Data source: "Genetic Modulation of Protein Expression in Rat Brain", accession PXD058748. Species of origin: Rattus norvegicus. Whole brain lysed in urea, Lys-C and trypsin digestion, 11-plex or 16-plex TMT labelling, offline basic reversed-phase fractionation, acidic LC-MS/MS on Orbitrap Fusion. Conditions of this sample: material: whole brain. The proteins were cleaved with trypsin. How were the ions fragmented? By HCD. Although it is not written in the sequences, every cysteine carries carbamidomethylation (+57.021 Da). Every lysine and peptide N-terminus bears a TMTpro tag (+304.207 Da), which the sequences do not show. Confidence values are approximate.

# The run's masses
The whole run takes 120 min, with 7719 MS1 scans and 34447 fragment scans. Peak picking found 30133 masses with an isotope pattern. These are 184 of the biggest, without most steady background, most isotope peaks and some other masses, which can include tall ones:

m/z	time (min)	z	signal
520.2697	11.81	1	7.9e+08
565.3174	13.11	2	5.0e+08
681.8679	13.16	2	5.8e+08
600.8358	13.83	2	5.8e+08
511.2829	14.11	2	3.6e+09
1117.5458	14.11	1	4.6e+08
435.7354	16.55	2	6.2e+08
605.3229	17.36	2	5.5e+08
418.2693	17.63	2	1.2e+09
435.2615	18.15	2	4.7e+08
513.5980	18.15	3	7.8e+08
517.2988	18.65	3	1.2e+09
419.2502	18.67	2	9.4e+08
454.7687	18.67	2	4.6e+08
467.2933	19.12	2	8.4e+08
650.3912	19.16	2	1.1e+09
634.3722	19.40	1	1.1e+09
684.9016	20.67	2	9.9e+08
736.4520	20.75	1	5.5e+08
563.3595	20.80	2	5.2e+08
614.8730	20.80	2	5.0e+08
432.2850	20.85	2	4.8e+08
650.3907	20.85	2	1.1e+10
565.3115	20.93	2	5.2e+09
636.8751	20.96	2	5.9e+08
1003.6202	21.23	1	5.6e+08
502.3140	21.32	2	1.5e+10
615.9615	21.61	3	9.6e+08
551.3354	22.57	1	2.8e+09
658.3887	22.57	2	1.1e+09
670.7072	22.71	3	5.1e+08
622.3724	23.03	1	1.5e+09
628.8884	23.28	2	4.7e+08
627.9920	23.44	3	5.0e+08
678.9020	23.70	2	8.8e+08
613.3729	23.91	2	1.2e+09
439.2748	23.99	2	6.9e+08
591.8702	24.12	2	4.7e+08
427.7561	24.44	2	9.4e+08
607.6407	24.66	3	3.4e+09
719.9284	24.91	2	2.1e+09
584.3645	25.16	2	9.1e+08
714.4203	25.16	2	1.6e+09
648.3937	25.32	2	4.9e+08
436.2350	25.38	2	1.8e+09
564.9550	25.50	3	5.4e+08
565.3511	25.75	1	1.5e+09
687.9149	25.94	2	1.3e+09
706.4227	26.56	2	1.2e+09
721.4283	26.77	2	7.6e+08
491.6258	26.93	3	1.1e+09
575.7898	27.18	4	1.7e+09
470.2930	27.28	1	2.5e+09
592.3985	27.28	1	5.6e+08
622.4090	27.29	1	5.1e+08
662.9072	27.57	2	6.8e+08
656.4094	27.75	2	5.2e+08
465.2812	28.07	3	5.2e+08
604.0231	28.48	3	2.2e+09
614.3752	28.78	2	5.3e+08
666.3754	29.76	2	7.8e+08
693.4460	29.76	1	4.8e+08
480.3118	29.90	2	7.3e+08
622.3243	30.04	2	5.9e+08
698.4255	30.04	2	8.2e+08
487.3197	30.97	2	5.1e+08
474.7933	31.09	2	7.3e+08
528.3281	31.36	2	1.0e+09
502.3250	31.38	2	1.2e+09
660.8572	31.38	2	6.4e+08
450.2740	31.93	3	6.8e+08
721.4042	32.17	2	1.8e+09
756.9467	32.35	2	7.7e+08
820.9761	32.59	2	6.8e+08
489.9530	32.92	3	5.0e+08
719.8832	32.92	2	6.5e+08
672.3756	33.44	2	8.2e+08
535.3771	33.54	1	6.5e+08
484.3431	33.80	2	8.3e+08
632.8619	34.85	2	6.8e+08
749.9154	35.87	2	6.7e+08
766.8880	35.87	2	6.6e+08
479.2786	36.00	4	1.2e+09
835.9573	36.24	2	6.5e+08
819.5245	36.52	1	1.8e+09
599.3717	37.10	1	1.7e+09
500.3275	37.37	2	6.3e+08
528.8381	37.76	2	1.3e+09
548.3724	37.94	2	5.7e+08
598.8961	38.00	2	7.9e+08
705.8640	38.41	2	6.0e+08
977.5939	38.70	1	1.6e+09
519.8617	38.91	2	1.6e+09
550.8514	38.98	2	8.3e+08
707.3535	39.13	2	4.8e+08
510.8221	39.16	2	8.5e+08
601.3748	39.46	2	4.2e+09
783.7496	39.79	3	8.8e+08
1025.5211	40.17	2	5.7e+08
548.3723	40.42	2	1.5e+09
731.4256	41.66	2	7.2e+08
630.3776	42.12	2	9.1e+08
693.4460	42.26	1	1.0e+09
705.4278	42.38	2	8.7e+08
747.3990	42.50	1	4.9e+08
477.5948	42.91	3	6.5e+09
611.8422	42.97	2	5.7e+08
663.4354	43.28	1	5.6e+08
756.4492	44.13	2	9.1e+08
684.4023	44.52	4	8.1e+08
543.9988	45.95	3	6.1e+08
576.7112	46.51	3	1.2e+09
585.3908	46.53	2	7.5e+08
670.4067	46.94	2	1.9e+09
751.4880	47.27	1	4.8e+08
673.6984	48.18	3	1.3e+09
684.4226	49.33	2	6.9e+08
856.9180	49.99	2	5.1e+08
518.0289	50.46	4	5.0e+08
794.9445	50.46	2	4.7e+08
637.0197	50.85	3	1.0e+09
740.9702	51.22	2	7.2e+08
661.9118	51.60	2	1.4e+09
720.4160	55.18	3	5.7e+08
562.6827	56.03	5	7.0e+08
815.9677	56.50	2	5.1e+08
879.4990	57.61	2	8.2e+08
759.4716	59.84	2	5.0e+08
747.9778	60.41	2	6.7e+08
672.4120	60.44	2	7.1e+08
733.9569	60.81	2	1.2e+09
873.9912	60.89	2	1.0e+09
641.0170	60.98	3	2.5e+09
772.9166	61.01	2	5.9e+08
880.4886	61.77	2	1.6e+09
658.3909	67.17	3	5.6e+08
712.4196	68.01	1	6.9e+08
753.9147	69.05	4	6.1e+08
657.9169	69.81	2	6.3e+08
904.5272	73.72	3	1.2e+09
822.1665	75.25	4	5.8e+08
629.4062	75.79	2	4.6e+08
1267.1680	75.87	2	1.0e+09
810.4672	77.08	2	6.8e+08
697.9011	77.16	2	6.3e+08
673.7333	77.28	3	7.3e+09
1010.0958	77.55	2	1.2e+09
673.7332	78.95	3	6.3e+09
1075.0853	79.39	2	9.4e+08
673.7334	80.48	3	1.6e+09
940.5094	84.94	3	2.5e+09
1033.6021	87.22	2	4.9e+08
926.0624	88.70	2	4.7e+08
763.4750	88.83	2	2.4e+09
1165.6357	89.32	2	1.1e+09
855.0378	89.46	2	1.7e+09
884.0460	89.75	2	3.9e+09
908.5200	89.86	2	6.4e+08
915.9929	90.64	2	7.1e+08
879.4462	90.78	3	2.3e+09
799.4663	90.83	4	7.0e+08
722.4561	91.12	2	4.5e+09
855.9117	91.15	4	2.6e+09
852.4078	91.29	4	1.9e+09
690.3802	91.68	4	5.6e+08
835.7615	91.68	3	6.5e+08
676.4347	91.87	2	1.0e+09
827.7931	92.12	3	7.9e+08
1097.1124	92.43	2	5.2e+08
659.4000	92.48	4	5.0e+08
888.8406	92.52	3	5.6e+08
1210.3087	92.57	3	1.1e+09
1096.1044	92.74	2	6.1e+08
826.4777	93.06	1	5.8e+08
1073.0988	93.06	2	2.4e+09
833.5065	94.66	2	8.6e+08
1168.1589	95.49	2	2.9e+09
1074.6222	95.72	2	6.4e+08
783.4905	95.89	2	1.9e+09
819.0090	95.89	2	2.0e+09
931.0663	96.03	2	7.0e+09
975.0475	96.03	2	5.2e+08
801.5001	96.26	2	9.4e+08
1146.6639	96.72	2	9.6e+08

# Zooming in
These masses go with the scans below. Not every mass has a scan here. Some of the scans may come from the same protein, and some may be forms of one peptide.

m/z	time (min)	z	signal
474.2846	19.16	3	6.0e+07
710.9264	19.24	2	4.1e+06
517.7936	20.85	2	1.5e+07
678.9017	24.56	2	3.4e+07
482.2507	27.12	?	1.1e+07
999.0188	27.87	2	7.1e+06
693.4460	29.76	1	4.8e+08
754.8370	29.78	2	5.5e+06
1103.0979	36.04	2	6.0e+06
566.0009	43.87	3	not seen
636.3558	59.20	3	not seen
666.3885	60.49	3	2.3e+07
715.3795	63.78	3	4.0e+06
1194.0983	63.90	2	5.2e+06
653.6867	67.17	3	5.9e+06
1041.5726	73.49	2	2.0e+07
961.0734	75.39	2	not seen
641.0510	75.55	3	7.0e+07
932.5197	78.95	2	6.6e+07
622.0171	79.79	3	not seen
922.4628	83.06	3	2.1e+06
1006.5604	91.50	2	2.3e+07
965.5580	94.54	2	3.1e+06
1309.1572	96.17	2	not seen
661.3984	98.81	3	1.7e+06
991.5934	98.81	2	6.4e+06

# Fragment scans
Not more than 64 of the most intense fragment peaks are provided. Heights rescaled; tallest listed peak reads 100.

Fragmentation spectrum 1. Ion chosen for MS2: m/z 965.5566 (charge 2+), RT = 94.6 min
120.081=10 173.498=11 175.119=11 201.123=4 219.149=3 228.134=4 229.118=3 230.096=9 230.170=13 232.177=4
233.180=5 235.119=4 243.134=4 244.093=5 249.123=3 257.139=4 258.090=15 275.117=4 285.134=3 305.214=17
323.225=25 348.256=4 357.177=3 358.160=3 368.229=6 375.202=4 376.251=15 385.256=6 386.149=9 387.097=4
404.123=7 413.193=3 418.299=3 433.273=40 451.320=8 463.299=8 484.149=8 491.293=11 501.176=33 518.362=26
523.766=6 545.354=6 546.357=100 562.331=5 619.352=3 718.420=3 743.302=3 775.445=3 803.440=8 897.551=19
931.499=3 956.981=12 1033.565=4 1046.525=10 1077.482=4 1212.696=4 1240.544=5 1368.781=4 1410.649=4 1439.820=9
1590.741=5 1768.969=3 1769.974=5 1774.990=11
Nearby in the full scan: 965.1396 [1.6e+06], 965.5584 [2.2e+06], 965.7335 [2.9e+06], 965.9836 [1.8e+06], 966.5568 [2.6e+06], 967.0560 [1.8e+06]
Peptide: WAGVSLDQSALLPLR - 0.99
Peak annotations: y(1) (175.119) | tag ion (305.214) | y(3)-17 (368.229) | y(3) (385.256) | a(1) (463.299) | b(1) (491.293) | b(2) (562.331) | b(3) (619.352) | b(4) (718.420) | y(8) (897.551) | b(7) (1033.565) | y(11) (1212.696) | y(13) (1368.781) | y(14) (1439.820)

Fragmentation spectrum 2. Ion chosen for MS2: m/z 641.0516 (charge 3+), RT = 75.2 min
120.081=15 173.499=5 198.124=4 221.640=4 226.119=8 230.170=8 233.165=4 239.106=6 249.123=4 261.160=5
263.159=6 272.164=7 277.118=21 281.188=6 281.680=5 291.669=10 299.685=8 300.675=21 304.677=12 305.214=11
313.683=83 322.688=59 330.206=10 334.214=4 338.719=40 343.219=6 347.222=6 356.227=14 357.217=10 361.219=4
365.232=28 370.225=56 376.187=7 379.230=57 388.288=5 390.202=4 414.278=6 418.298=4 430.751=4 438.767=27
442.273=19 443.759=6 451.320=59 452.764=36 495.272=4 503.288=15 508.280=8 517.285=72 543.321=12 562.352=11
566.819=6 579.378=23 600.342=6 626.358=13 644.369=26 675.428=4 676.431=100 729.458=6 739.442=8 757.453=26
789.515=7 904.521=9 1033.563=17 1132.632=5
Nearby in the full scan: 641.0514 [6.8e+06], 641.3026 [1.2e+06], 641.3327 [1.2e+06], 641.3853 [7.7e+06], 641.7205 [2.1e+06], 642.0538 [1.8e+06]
Peptide: HTTIFEVLPQK - 0.99
Peak annotations: immonium F (120.081) | internal PQ-28 (198.124) | b(1)^2+ (221.640) | internal PQ (226.119) | internal IF-28 (233.165) | internal FE-28 (249.123) | internal IF (261.160) | b(2)-18^2+ (263.159) | b(2)^2+ (272.164) | internal FE (277.118) | y(2)-17^2+ (281.680) | tag ion (305.214) | b(3)-18^2+ (313.683) | b(3)^2+ (322.688) | y(3)-17^2+ (330.206) | y(3)^2+ (338.719) | b(4)-18^2+ (370.225) | internal FEV (376.187) | b(4)^2+ (379.230) | internal IFE (390.202) | a(1) (414.278) | b(1) (442.273) | b(5)-18^2+ (443.759) | y(1) (451.320) | b(5)^2+ (452.764) | b(6)-18^2+ (508.280) | b(6)^2+ (517.285) | b(2) (543.321) | y(2)-17 (562.352) | b(7)^2+ (566.819) | y(2) (579.378) | b(3)-18 (626.358) | b(3) (644.369) | y(3) (676.431) | a(4) (729.458) | b(4)-18 (739.442) | b(4) (757.453) | y(4) (789.515) | b(5) (904.521) | b(6) (1033.563) | b(7) (1132.632)

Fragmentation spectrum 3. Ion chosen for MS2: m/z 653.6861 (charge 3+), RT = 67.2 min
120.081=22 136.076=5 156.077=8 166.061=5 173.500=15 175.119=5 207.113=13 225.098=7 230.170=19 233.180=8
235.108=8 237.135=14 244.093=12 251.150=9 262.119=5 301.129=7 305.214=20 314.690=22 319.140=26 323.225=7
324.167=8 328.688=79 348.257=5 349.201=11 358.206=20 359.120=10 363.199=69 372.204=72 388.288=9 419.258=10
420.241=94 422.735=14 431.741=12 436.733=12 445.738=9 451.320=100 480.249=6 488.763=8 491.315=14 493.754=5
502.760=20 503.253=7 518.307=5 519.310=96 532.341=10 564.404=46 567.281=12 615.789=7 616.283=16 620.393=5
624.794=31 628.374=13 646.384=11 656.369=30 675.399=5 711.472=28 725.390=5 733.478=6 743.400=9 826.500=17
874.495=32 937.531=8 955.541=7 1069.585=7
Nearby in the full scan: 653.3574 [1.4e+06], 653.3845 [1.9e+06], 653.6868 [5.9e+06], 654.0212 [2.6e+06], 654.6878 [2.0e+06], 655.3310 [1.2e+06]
Peptide: DVHSFNEDFLK - 0.99
Peak annotations: immonium F (120.081) | internal SF-28 (207.113) | internal HS (225.098) | internal SF (235.108) | internal VH (237.135) | internal NE (244.093) | internal FN (262.119) | tag ion (305.214) | internal VHS (324.167) | b(3)^2+ (328.688) | internal NED (359.120) | b(4)-18^2+ (363.199) | b(4)^2+ (372.204) | b(1) (420.241) | b(5)-18^2+ (436.733) | b(5)^2+ (445.738) | y(1) (451.320) | a(2) (491.315) | b(6)-18^2+ (493.754) | b(6)^2+ (502.760) | b(2) (519.310) | y(2) (564.404) | b(7)^2+ (567.281) | b(8)-18^2+ (615.789) | b(8)-17^2+ (616.283) | b(8)^2+ (624.794) | a(3) (628.374) | b(3) (656.369) | y(3) (711.472) | b(4)-18 (725.390) | b(4) (743.400) | y(4) (826.500) | y(5)-18 (937.531) | y(5) (955.541) | y(6) (1069.585)

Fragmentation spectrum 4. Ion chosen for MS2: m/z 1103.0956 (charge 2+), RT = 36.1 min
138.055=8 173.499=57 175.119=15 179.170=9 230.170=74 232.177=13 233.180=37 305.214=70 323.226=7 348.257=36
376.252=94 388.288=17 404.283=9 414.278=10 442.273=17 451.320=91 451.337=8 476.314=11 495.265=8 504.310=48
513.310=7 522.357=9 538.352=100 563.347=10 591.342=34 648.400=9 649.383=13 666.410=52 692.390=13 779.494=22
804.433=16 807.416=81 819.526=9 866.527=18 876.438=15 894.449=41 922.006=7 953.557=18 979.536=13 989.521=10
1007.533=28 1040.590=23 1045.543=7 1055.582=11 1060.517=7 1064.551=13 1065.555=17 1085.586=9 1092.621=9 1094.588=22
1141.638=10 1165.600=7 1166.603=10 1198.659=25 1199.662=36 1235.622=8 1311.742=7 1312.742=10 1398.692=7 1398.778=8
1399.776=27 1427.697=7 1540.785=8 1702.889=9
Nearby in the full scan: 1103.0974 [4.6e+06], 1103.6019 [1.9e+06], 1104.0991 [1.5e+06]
Peptide: AQSTDSLGTSSSLQSK - 0.99
Peak annotations: tag ion (305.214) | a(1) (348.257) | b(1) (376.252) | y(1) (451.320) | a(2) (476.314) | b(2) (504.310) | y(2) (538.352) | a(3) (563.347) | b(3) (591.342) | y(3)-18 (648.400) | y(3)-17 (649.383) | y(3) (666.410) | b(4) (692.390) | y(4) (779.494) | b(5) (807.416) | y(5) (866.527) | b(6)-18 (876.438) | b(6) (894.449) | y(6) (953.557) | a(7) (979.536) | b(7)-18 (989.521) | b(7) (1007.533) | y(7) (1040.590) | b(8) (1064.551) | prec-17^2+ (1094.588) | y(8) (1141.638) | b(9) (1165.600) | b(9) isotope (1166.603) | y(9) (1198.659) | y(9) isotope (1199.662) | y(10) (1311.742) | y(10) isotope (1312.742) | y(11) (1398.778)

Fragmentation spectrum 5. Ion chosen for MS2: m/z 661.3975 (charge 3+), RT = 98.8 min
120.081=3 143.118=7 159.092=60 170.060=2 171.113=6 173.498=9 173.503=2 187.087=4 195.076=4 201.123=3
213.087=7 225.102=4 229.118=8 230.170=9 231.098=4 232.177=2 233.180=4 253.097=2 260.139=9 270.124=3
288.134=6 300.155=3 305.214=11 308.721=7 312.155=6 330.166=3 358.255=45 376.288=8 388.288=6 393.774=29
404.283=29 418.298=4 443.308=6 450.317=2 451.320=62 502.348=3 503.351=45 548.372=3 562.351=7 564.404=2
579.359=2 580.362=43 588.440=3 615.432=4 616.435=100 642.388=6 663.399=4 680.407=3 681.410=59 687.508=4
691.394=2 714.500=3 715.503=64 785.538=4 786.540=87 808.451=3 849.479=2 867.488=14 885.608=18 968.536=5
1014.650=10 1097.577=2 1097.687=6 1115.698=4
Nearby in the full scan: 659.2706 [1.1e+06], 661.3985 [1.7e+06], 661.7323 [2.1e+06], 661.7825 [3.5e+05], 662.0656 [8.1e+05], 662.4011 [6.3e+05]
Peptide: VVLVAVETWTEK - 0.99
Peak annotations: internal VA-28 (143.118) | immonium W (159.092) | internal VA (171.113) | internal VE-28 (201.123) | internal ET-18 (213.087) | internal VE (229.118) | internal ET (231.098) | internal TW-28 (260.139) | internal TW-18 (270.124) | internal TW (288.134) | internal AVE (300.155) | tag ion (305.214) | internal VET-18 (312.155) | internal VET (330.166) | a(1) (376.288) | b(1) (404.283) | y(1) (451.320) | b(2) (503.351) | y(2)-18 (562.351) | y(2) (580.362) | a(3) (588.440) | b(3) (616.435) | y(3)-18 (663.399) | y(3) (681.410) | a(4) (687.508) | b(4) (715.503) | b(5) (786.540) | y(4)-18 (849.479) | y(4) (867.488) | b(6) (885.608) | y(5) (968.536) | b(7) (1014.650) | y(6) (1097.577) | b(8)-18 (1097.687) | b(8) (1115.698)

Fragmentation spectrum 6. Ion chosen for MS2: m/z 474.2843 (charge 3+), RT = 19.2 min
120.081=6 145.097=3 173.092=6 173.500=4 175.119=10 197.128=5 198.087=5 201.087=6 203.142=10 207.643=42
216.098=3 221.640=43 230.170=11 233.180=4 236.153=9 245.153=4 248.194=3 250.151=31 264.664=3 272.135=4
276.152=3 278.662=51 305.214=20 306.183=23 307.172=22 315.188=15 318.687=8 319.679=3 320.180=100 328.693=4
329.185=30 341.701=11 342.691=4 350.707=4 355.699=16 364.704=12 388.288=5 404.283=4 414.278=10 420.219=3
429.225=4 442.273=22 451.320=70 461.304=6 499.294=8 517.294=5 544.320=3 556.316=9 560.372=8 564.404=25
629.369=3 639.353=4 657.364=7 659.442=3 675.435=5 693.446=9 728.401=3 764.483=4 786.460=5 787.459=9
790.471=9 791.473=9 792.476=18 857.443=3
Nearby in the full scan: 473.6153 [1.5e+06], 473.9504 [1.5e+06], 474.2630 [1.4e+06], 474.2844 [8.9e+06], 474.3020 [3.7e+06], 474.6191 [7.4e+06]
Peptide: HGGTAELK - 0.99
Peak annotations: internal TA-28 (145.097) | internal TA (173.092) | internal GGT-18 (198.087) | internal AE (201.087) | internal GGT (216.098) | b(1)^2+ (221.640) | b(2)^2+ (250.151) | b(3)^2+ (278.662) | tag ion (305.214) | b(4)-18^2+ (320.180) | b(4)^2+ (329.185) | b(5)-18^2+ (355.699) | b(5)^2+ (364.704) | a(1) (414.278) | b(6)-18^2+ (420.219) | b(6)^2+ (429.225) | b(1) (442.273) | y(1) (451.320) | b(2) (499.294) | b(3) (556.316) | y(2) (564.404) | a(4) (629.369) | b(4)-18 (639.353) | b(4) (657.364) | y(3)-18 (675.435) | y(3) (693.446) | b(5) (728.401) | y(4) (764.483) | b(6) (857.443)

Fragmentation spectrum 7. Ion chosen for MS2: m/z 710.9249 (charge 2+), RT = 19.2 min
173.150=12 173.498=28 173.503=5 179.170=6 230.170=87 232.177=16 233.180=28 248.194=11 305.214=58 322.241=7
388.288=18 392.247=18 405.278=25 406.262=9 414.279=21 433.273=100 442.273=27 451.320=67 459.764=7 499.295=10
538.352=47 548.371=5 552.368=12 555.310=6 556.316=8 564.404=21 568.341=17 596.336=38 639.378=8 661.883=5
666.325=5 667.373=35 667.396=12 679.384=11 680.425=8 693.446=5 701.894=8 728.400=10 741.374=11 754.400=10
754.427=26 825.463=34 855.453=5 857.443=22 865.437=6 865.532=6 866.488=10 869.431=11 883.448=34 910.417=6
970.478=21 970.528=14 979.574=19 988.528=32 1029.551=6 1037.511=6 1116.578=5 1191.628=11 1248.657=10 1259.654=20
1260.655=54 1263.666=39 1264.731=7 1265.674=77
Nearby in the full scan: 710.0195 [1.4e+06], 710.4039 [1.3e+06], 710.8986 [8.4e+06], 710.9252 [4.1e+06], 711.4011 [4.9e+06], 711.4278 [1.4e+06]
The same neutral mass as scan 6, at another charge and at about the same time. Shared peaks include scan 6's b(1), b(2), b(3), b(5), b(6), y(1), y(2) and y(3).
Peptide: HGGTAELK - 0.99
Peak annotations: tag ion (305.214) | a(1) (414.279) | y(5)^2+ (433.273) | b(1) (442.273) | y(1) (451.320) | b(2) (499.295) | b(3) (556.316) | y(2) (564.404) | y(3) (693.446) | b(5) (728.400) | b(6) (857.443) | y(5) (865.532) | b(7) (970.528) | y(7) (979.574)

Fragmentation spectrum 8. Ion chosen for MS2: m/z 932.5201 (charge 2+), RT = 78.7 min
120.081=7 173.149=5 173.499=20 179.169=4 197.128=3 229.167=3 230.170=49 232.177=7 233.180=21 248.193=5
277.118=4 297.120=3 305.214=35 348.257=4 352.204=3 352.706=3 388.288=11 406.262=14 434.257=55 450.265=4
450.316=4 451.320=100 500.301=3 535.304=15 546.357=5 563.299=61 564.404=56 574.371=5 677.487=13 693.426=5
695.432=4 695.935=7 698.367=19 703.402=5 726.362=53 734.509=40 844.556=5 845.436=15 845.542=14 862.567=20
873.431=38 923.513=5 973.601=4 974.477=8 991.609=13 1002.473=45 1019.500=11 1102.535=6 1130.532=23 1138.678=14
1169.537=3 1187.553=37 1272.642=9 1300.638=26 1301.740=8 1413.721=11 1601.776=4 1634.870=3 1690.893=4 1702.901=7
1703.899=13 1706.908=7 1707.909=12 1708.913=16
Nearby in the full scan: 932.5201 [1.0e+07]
Peptide: EEYFEQGLLK - 0.99
Peak annotations: immonium F (120.081) | internal FE (277.118) | tag ion (305.214) | a(1) (406.262) | b(1) (434.257) | y(1) (451.320) | a(2) (535.304) | b(2) (563.299) | y(2) (564.404) | y(3) (677.487) | a(3) (698.367) | b(3) (726.362) | y(4) (734.509) | a(4) (845.436) | y(5)-17 (845.542) | y(5) (862.567) | b(4) (873.431) | prec-18^2+ (923.513) | y(6)-18 (973.601) | a(5) (974.477) | y(6) (991.609) | b(5) (1002.473) | a(6) (1102.535) | b(6) (1130.532) | y(7) (1138.678) | b(7)-18 (1169.537) | b(7) (1187.553) | a(8) (1272.642) | b(8) (1300.638) | y(8) (1301.740) | b(9) (1413.721)

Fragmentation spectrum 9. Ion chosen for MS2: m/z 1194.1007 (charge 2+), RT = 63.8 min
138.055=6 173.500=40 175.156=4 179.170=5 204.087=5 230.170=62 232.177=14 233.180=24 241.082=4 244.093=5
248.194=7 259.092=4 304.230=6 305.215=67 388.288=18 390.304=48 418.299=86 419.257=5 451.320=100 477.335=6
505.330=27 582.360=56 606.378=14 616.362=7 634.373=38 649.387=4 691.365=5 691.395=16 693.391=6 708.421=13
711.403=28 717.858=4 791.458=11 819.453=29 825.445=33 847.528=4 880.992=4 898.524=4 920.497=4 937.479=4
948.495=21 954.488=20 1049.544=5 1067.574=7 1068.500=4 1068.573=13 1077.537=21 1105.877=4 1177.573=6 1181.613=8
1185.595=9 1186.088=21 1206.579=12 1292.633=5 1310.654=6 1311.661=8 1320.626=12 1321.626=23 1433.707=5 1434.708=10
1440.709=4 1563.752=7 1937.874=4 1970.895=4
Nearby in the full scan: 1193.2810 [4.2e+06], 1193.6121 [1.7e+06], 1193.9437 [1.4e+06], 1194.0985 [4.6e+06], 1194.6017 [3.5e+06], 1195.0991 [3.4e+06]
Peptide: LSEGQEEENLENEMK - 0.99
Peak annotations: internal EE-18 (241.082) | internal EN (244.093) | internal EE (259.092) | tag ion (305.215) | a(1) (390.304) | b(1) (418.299) | y(1) (451.320) | a(2) (477.335) | b(2) (505.330) | y(2) (582.360) | a(3) (606.378) | b(3)-18 (616.362) | b(3) (634.373) | b(4) (691.395) | y(3)-18 (693.391) | y(3) (711.403) | a(5) (791.458) | b(5) (819.453) | y(4) (825.445) | a(6) (920.497) | b(6) (948.495) | y(5) (954.488) | a(7) (1049.544) | y(6) (1067.574) | b(7) (1077.537) | y(7) (1181.613) | prec-17^2+ (1185.595) | prec-17^2+ isotope (1186.088) | b(8) (1206.579) | a(9) (1292.633) | y(8) (1310.654) | y(8) isotope (1311.661) | b(9) (1320.626) | b(10) (1433.707)

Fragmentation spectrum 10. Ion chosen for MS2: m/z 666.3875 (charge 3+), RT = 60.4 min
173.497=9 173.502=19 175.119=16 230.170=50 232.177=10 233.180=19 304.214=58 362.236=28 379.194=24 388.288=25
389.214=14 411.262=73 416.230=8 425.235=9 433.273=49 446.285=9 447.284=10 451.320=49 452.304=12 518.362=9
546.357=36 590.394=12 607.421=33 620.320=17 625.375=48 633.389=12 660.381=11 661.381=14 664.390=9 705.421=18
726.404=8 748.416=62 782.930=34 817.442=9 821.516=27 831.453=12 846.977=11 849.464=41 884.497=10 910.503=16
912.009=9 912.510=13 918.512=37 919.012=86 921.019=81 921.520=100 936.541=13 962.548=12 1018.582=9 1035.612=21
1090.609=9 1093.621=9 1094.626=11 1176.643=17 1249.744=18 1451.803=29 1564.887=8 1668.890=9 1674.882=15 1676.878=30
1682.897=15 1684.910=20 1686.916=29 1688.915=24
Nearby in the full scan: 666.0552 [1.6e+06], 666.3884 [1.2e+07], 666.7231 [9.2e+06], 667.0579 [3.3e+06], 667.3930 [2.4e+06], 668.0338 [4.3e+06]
Peptide: GAISDTIVDVDRK - 0.99
Peak annotations: y(2)^2+ (304.214) | b(1) (362.236) | y(4)^2+ (411.262) | b(2) (433.273) | y(1) (451.320) | a(3) (518.362) | b(3) (546.357) | y(2)-17 (590.394) | y(2) (607.421) | y(8)^2+ (625.375) | b(4) (633.389) | prec-18^3+ (660.381) | y(3)-17 (705.421) | y(10)^2+ (726.404) | b(5) (748.416) | y(4) (821.516) | b(6)-18 (831.453) | b(6) (849.464) | y(5) (936.541) | b(7) (962.548) | y(6)-17 (1018.582) | y(6) (1035.612) | b(9) (1176.643) | y(8) (1249.744) | y(10) (1451.803) | y(11) (1564.887)

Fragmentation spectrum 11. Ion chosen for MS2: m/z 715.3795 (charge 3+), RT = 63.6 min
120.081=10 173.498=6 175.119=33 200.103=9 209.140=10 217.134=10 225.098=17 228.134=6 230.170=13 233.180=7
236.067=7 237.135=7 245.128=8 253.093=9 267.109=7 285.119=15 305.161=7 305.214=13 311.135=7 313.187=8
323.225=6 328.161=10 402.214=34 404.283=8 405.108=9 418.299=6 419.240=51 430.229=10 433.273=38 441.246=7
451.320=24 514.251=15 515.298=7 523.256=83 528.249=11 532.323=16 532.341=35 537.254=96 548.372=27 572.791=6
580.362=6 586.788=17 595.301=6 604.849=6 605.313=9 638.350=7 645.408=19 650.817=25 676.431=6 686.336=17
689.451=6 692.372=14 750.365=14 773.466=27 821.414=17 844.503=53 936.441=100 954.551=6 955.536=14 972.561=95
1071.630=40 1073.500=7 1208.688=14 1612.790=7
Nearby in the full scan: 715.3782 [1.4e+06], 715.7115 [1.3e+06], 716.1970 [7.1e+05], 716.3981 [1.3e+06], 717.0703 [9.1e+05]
Peptide: QVCEDHVQAQILPFR - 0.99
Peak annotations: immonium F (120.081) | y(1) (175.119) | internal QA (200.103) | internal HV-28 (209.140) | internal PF-28 (217.134) | internal DH-28 (225.098) | internal VQ (228.134) | internal HV (237.135) | internal PF (245.128) | internal DH (253.093) | y(2)-17 (305.161) | tag ion (305.214) | internal AQI (313.187) | internal QAQ (328.161) | y(3)-17 (402.214) | internal CED (405.108) | y(3) (419.240) | b(1) (433.273) | internal QAQI (441.246) | y(4)-17 (515.298) | b(6)-18^2+ (528.249) | y(4) (532.323) | b(2) (532.341) | b(6)^2+ (537.254) | b(7)^2+ (586.788) | y(10)^2+ (604.849) | y(5) (645.408) | b(8)^2+ (650.817) | b(9)^2+ (686.336) | b(3) (692.372) | b(10)^2+ (750.365) | y(6) (773.466) | b(4) (821.414) | y(7) (844.503) | b(5) (936.441) | y(8)-17 (955.536) | y(8) (972.561) | y(9) (1071.630) | b(6) (1073.500) | y(10) (1208.688)

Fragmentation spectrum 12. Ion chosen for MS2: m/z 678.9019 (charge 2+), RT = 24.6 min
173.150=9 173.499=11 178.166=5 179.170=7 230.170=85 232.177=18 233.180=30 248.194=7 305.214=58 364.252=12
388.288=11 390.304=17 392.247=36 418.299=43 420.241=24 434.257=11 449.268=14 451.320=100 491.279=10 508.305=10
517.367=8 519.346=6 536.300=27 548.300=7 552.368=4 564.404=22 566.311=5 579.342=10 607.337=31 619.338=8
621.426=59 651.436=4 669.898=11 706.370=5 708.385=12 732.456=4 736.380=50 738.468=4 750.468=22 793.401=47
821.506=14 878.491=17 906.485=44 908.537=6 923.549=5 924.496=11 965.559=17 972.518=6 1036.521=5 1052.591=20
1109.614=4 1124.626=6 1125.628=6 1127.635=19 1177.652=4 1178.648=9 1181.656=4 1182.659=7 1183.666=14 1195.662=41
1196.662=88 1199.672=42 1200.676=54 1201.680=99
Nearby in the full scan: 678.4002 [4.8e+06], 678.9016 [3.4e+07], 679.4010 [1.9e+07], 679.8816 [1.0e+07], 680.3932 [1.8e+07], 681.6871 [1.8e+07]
Peptide: EGGASSLK - 0.90
Peak annotations: tag ion (305.214) | b(1) (434.257) | y(1) (451.320) | b(2) (491.279) | b(3) (548.300) | y(2) (564.404) | b(4) (619.338) | y(3) (651.436) | prec-18^2+ (669.898) | b(5) (706.370) | y(4) (738.468) | b(6) (793.401) | a(7) (878.491) | b(7) (906.485) | y(7) (923.549)

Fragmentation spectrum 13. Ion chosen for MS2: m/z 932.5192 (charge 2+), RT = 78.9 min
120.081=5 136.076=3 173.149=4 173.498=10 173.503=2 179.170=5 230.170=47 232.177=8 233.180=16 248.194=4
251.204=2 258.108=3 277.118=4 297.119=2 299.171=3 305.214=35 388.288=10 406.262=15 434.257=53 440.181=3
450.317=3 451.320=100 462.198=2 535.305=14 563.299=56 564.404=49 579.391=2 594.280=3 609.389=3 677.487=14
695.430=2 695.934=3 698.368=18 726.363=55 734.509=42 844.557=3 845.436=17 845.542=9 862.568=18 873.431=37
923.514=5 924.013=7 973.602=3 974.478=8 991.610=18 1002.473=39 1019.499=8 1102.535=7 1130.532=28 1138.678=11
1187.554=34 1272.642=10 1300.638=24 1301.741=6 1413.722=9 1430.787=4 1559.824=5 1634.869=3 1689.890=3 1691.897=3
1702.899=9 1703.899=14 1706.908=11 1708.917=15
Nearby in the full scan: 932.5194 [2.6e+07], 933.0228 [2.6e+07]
The same precursor as scan 8 and at about the same time. Shared peaks include that scan's y(1), y(2), y(3), y(4), y(5), y(6), y(7) and y(8).
Peptide: EEYFEQGLLK - 0.99
Peak annotations: immonium F (120.081) | immonium Y (136.076) | internal EQ (258.108) | internal FE (277.118) | internal QGL (299.171) | tag ion (305.214) | a(1) (406.262) | b(1) (434.257) | internal EYF (440.181) | y(1) (451.320) | internal FEQG (462.198) | a(2) (535.305) | b(2) (563.299) | y(2) (564.404) | y(3) (677.487) | a(3) (698.368) | b(3) (726.363) | y(4) (734.509) | a(4) (845.436) | y(5)-17 (845.542) | y(5) (862.568) | b(4) (873.431) | prec-18^2+ (923.514) | prec-17^2+ (924.013) | y(6)-18 (973.602) | a(5) (974.478) | y(6) (991.610) | b(5) (1002.473) | a(6) (1102.535) | b(6) (1130.532) | y(7) (1138.678) | b(7) (1187.554) | a(8) (1272.642) | b(8) (1300.638) | y(8) (1301.741) | b(9) (1413.722) | y(9) (1430.787)

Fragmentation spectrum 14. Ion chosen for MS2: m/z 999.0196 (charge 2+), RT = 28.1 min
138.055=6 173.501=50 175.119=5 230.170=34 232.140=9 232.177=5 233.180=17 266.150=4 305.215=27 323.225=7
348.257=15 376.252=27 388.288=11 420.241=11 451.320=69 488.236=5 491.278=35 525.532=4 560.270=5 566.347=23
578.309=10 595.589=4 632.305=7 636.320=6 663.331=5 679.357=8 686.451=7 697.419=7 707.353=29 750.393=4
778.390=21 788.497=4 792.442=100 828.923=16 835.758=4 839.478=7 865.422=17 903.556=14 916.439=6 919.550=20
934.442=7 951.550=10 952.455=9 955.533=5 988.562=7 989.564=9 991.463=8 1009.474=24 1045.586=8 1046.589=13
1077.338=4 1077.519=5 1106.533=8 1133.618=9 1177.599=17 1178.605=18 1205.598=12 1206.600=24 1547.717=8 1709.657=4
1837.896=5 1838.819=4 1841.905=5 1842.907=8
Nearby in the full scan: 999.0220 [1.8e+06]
Peptide: ADSEASSGPVPEDK - 0.99
Peak annotations: tag ion (305.215) | a(1) (348.257) | b(1) (376.252) | y(1) (451.320) | b(2) (491.278) | y(2) (566.347) | b(3) (578.309) | a(4) (679.357) | b(4) (707.353) | a(5) (750.393) | b(5) (778.390) | y(4) (792.442) | b(6) (865.422) | b(7)-18 (934.442) | b(7) (952.455) | y(6) (988.562) | y(6) isotope (989.564) | b(8)-18 (991.463) | b(8) (1009.474) | y(7) (1045.586) | b(9) (1106.533) | a(10) (1177.599) | a(10) isotope (1178.605) | b(10) (1205.598)

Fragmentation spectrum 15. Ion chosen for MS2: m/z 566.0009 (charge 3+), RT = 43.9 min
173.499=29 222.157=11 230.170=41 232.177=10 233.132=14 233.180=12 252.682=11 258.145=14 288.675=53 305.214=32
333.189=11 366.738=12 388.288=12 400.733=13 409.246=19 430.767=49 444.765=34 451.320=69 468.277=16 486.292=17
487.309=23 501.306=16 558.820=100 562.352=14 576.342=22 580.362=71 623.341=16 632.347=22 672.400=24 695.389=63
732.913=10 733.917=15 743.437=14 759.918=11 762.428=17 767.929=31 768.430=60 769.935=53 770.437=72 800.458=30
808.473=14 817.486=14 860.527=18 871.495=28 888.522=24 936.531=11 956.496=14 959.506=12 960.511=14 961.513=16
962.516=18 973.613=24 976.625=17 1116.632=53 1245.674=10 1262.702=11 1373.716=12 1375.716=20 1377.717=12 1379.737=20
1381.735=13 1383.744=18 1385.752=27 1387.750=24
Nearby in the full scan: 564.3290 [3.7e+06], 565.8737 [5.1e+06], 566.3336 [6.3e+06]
Peptide: RDLAGALDEK - 0.99
Peak annotations: b(2)^2+ (288.675) | tag ion (305.214) | b(5)-17^2+ (400.733) | b(5)^2+ (409.246) | b(6)^2+ (444.765) | y(1) (451.320) | b(7)^2+ (501.306) | b(8)^2+ (558.820) | y(2)-18 (562.352) | b(2) (576.342) | y(2) (580.362) | b(9)^2+ (623.341) | b(3)-17 (672.400) | y(3) (695.389) | b(4)-17 (743.437) | b(5)-17 (800.458) | y(4) (808.473) | b(5) (817.486) | a(6) (860.527) | b(6)-17 (871.495) | b(6) (888.522) | y(6) (936.531) | b(8) (1116.632) | b(9) (1245.674)

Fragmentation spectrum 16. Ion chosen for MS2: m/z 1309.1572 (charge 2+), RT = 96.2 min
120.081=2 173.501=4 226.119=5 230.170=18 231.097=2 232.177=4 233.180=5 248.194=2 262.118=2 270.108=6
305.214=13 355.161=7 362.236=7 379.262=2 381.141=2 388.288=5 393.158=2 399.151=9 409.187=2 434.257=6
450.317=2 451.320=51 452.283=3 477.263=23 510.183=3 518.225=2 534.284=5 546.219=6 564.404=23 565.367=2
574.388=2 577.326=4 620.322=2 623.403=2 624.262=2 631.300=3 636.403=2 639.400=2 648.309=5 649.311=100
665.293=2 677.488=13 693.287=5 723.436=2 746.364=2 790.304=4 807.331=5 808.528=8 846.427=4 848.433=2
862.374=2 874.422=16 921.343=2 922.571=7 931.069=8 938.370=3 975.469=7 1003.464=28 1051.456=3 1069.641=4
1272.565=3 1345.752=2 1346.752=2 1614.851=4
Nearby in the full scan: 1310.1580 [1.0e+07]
Peptide: GDGDPQEPGDEFFNMLIK - 0.99
Peak annotations: immonium F (120.081) | internal PQ (226.119) | internal FN (262.118) | internal GDP (270.108) | tag ion (305.214) | internal PQE (355.161) | b(1) (362.236) | internal FNM (393.158) | internal EPGD (399.151) | internal FFN (409.187) | y(1) (451.320) | b(2) (477.263) | b(3) (534.284) | internal PGDEF (546.219) | y(2) (564.404) | internal PQEPGD (624.262) | b(4)-18 (631.300) | b(4) (649.311) | y(3) (677.488) | internal PGDEFF (693.287) | b(5) (746.364) | y(4) (808.528) | a(6) (846.427) | b(6) (874.422) | y(5) (922.571) | a(7) (975.469) | b(7) (1003.464) | y(6) (1069.641) | b(10) (1272.565) | y(8) (1345.752) | y(8) isotope (1346.752) | y(11) (1614.851)

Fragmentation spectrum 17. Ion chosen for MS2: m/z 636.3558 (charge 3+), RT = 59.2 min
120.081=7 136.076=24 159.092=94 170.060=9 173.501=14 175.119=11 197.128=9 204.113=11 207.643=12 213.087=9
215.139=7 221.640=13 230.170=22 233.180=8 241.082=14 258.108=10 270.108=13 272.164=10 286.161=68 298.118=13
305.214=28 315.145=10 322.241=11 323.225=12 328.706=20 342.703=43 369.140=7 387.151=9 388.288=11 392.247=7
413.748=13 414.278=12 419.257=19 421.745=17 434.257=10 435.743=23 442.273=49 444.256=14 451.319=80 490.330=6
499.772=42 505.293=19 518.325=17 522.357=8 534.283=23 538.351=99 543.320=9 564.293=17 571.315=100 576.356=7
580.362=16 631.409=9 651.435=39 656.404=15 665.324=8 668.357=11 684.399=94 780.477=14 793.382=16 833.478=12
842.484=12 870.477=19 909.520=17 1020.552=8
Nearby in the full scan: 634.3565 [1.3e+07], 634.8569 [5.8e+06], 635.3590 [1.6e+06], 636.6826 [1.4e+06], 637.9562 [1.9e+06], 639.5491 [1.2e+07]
Peptide: HELWQEELSK - 0.99
Peak annotations: immonium W (159.092) | b(1)^2+ (221.640) | internal QE (258.108) | b(2)^2+ (286.161) | tag ion (305.214) | internal WQ (315.145) | b(3)^2+ (342.703) | internal QEE-18 (369.140) | internal QEE (387.151) | a(1) (414.278) | b(4)^2+ (435.743) | b(1) (442.273) | y(1) (451.319) | b(5)^2+ (499.772) | y(2) (538.351) | a(2) (543.320) | b(6)^2+ (564.293) | b(2) (571.315) | y(3) (651.435) | a(3) (656.404) | b(3) (684.399) | y(4) (780.477) | a(4) (842.484) | b(4) (870.477) | y(5) (909.520) | y(6)-17 (1020.552)

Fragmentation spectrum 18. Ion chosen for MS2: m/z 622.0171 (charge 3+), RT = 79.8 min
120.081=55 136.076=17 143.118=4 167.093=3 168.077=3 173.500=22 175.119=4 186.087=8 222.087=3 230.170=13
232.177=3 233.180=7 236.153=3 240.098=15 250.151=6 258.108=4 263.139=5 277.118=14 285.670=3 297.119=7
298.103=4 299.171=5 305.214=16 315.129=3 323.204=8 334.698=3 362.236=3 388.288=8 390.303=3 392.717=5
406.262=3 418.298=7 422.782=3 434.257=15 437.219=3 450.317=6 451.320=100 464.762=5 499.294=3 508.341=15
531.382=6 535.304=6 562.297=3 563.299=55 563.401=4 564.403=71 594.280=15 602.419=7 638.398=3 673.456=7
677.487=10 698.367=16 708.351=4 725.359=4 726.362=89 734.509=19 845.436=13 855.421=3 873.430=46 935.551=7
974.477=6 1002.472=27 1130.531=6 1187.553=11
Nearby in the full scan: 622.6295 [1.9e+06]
The same neutral mass as scan 8, at another charge. The peaks in common include scan 8's b(4), b(5), b(6), b(7), y(1), y(2), y(3) and y(4).
Peptide: EEYFEQGLLK - 0.99
Peak annotations: immonium F (120.081) | immonium Y (136.076) | internal QG (186.087) | internal EQ-18 (240.098) | internal EQ (258.108) | internal FE (277.118) | internal EQG-18 (297.119) | internal QGL (299.171) | tag ion (305.214) | internal EQG (315.129) | a(1) (406.262) | b(1) (434.257) | y(1) (451.320) | a(2) (535.304) | b(2) (563.299) | y(2) (564.403) | y(3) (677.487) | a(3) (698.367) | b(3)-18 (708.351) | b(3) (726.362) | y(4) (734.509) | a(4) (845.436) | b(4)-18 (855.421) | b(4) (873.430) | a(5) (974.477) | b(5) (1002.472) | b(6) (1130.531) | b(7) (1187.553)

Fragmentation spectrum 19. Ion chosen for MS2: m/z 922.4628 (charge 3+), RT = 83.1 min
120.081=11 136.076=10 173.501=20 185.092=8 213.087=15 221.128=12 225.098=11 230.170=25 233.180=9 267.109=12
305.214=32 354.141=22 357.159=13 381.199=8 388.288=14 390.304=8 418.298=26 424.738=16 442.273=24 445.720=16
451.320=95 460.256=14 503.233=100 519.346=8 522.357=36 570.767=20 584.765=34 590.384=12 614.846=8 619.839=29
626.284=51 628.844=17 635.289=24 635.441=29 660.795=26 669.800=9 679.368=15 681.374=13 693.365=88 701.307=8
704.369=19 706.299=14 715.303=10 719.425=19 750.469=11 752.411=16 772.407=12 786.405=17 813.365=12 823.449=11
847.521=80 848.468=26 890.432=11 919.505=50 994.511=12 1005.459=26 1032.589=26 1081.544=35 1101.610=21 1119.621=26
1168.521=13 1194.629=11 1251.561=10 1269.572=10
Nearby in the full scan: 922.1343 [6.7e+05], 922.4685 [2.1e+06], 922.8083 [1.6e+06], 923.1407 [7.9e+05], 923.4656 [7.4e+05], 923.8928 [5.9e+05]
Peptide: HFDGEDYTCITFQPDLAK - 0.99
Peak annotations: immonium F (120.081) | immonium Y (136.076) | internal PD-28 (185.092) | internal PD (213.087) | tag ion (305.214) | b(4)^2+ (381.199) | b(1) (442.273) | b(5)^2+ (445.720) | y(1) (451.320) | b(6)^2+ (503.233) | y(2) (522.357) | b(7)^2+ (584.765) | b(8)-18^2+ (626.284) | b(8)^2+ (635.289) | y(3) (635.441) | b(3) (704.369) | b(9)-18^2+ (706.299) | b(9)^2+ (715.303) | y(4) (750.469) | b(11)-18^2+ (813.365) | y(5) (847.521) | b(5) (890.432) | b(6) (1005.459) | b(7) (1168.521) | b(8)-18 (1251.561) | b(8) (1269.572)

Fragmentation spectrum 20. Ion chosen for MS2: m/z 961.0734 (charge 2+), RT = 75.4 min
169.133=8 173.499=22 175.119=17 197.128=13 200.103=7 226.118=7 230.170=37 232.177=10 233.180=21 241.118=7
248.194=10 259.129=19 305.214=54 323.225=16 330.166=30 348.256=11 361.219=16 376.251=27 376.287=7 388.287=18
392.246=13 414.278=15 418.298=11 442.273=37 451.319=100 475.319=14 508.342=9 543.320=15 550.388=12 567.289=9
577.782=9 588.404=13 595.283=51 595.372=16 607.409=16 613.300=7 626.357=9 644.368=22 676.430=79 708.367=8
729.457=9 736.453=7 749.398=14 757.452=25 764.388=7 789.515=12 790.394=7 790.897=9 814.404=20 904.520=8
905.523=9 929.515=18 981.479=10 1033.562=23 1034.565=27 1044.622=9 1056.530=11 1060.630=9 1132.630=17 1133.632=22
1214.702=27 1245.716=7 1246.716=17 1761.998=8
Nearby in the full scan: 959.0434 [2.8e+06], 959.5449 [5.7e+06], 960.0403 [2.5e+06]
Same neutral mass as scan 2, in a different charge state and at about the same time. Recurring here: scan 2's b(3), b(4), b(5), b(6), b(7), y(1), y(3) and y(4).
Peptide: HTTIFEVLPQK - 0.99
Peak annotations: tag ion (305.214) | a(1) (414.278) | b(1) (442.273) | y(1) (451.319) | b(2) (543.320) | b(3)-18 (626.357) | b(3) (644.368) | y(3) (676.430) | a(4) (729.457) | b(4) (757.452) | y(4) (789.515) | b(5) (904.520) | b(6) (1033.562) | b(6) isotope (1034.565) | b(7) (1132.630) | b(7) isotope (1133.632) | b(8) (1245.716)

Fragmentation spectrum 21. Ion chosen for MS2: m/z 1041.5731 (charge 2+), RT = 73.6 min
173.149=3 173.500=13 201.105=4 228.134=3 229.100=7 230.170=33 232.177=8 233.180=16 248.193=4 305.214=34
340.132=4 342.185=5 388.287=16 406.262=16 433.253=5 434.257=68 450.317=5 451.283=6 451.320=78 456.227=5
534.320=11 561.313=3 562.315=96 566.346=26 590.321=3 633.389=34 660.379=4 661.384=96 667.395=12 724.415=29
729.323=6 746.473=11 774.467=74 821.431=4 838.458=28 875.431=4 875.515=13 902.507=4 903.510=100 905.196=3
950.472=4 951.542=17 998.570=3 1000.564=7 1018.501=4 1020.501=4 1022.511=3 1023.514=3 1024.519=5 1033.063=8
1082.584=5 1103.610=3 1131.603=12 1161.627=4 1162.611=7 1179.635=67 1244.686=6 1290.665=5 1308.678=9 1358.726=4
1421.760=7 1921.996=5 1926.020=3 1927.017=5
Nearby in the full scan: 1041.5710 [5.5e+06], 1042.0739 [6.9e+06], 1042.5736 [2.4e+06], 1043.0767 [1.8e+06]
Peptide: EQVLEPMLNGTDK - 0.99
Peak annotations: internal PM-28 (201.105) | internal QV (228.134) | internal PM (229.100) | tag ion (305.214) | internal PML (342.185) | a(1) (406.262) | b(1) (434.257) | y(1) (451.320) | internal PMLN (456.227) | a(2) (534.320) | b(2) (562.315) | y(2) (566.346) | y(8)^2+ (590.321) | a(3) (633.389) | b(3) (661.384) | y(3) (667.395) | y(4) (724.415) | a(4) (746.473) | b(4) (774.467) | y(5)-17 (821.431) | y(5) (838.458) | a(5) (875.515) | b(5) (903.510) | y(6) (951.542) | b(6) (1000.564) | prec-17^2+ (1033.063) | y(7) (1082.584) | a(7) (1103.610) | b(7) (1131.603) | y(8)-18 (1161.627) | y(8)-17 (1162.611) | y(8) (1179.635) | b(8) (1244.686) | y(9)-18 (1290.665) | y(9) (1308.678) | b(9) (1358.726) | y(10) (1421.760)

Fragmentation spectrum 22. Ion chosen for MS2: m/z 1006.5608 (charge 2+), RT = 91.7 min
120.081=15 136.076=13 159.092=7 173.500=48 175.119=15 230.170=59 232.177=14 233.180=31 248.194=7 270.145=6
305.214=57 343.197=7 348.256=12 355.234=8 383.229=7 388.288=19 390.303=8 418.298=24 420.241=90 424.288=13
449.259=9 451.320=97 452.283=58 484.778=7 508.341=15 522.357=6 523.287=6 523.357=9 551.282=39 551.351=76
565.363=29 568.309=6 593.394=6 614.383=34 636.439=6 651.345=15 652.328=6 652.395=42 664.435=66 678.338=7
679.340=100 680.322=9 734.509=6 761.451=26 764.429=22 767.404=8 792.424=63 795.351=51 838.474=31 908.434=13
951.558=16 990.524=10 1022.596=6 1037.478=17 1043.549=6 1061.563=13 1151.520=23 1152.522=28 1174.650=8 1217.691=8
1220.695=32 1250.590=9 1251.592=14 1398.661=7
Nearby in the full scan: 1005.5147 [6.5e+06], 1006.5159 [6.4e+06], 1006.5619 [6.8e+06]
Peptide: DMQLPTALWSGGK - 0.99
Peak annotations: immonium W (159.092) | internal PTA (270.145) | tag ion (305.214) | internal LPTA (383.229) | b(1) (420.241) | y(1) (451.320) | y(2) (508.341) | a(2) (523.287) | b(2) (551.282) | y(3) (565.363) | a(3) (651.345) | y(4) (652.395) | b(3) (679.340) | a(4) (764.429) | b(4) (792.424) | y(5) (838.474) | y(6) (951.558) | b(6) (990.524) | y(7) (1022.596) | b(7)-18 (1043.549) | b(7) (1061.563) | b(8) (1174.650) | y(9) (1220.695)
Probable co-eluting peptide: DMEDLENVFYK [z=2] - y(2) (614.383) | b(3) (680.322) | y(3) (761.451) | b(4) (795.351) | b(5) (908.434) | b(6) (1037.478) | b(7) (1151.520) | b(8) (1250.590)

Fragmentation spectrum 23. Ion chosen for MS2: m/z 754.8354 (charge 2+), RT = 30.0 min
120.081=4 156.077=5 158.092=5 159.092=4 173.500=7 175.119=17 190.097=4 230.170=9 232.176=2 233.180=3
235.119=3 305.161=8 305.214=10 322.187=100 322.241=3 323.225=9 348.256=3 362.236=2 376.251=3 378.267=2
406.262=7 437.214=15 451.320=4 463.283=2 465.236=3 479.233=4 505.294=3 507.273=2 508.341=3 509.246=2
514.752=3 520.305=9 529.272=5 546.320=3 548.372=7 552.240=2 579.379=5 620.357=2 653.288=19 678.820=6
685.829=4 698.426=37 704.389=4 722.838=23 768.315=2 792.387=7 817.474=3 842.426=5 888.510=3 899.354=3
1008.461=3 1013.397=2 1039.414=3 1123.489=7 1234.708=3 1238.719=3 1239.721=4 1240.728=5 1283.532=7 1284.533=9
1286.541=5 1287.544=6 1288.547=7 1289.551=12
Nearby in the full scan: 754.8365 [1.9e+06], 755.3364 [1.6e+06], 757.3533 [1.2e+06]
Peptide: TGM(ox)MDTDDFR - 0.95
Peak annotations: immonium F (120.081) | y(1)-17 (158.092) | y(1) (175.119) | y(2)-17 (305.161) | tag ion (305.214) | y(2) (322.187) | a(1) (378.267) | b(1) (406.262) | y(3) (437.214) | b(2) (463.283) | b(3)-64 (546.320) | y(4) (552.240) | y(5) (653.288) | prec-64^2+ (722.838) | y(6) (768.315) | b(5)-64 (792.387) | y(7) (899.354) | b(7)-64 (1008.461) | y(9)-64 (1039.414) | b(8)-64 (1123.489)

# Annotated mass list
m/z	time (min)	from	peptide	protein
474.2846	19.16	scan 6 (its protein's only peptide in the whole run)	HGGTAELK	Sema4d (rests on one peptide)
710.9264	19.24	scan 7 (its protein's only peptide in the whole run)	HGGTAELK	Sema4d (rests on one peptide)
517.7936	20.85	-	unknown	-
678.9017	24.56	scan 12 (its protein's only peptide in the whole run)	EGGASSLK	Irf3 (rests on one peptide)
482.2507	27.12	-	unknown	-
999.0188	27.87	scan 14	ADSEASSGPVPEDK	Srgap1
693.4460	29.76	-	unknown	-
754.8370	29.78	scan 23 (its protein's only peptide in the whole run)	TGM(ox)MDTDDFR	Actn1 (rests on one peptide)
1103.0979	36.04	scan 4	AQSTDSLGTSSSLQSK	Rabep1
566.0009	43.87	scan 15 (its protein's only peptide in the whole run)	RDLAGALDEK	Arl8a (rests on one peptide)
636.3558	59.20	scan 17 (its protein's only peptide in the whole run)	HELWQEELSK	Kifap3 (rests on one peptide)
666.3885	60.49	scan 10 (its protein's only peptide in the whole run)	GAISDTIVDVDRK	Dhrs7b (rests on one peptide)
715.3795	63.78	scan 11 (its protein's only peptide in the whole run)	QVCEDHVQAQILPFR	Cul4a (rests on one peptide)
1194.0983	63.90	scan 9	LSEGQEEENLENEMK	Rabep1
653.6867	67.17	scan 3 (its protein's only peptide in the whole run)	DVHSFNEDFLK	Naa16 (rests on one peptide)
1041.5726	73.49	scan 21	EQVLEPMLNGTDK	Top2b
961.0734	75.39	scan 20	HTTIFEVLPQK	Tf
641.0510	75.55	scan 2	HTTIFEVLPQK	Tf
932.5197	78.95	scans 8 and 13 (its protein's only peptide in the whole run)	EEYFEQGLLK	Ptprz1 (rests on one peptide)
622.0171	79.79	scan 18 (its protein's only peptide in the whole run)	EEYFEQGLLK	Ptprz1 (rests on one peptide)
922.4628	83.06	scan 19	HFDGEDYTCITFQPDLAK	Top2b
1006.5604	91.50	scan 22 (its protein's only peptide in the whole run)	DMQLPTALWSGGK	Lipa (rests on one peptide)
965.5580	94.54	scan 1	WAGVSLDQSALLPLR	Adcy9
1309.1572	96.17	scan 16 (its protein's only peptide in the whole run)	GDGDPQEPGDEFFNMLIK	Gpsm1 (rests on one peptide)
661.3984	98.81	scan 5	VVLVAVETWTEK	Adam23
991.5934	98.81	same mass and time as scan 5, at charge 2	VVLVAVETWTEK	Adam23

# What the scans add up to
- Scans 4 and 9: 2 peptides of Rab GTPase-binding effector protein 1 (Rabep1, O35550). These scans cover residues 161-175 and 405-420 of its 862 residues.
- Scans 19 and 21: 2 peptides of DNA topoisomerase 2 (Top2b, A0A8I5Y7L4). These scans cover residues 217-234 and 946-958 of its 1614 residues.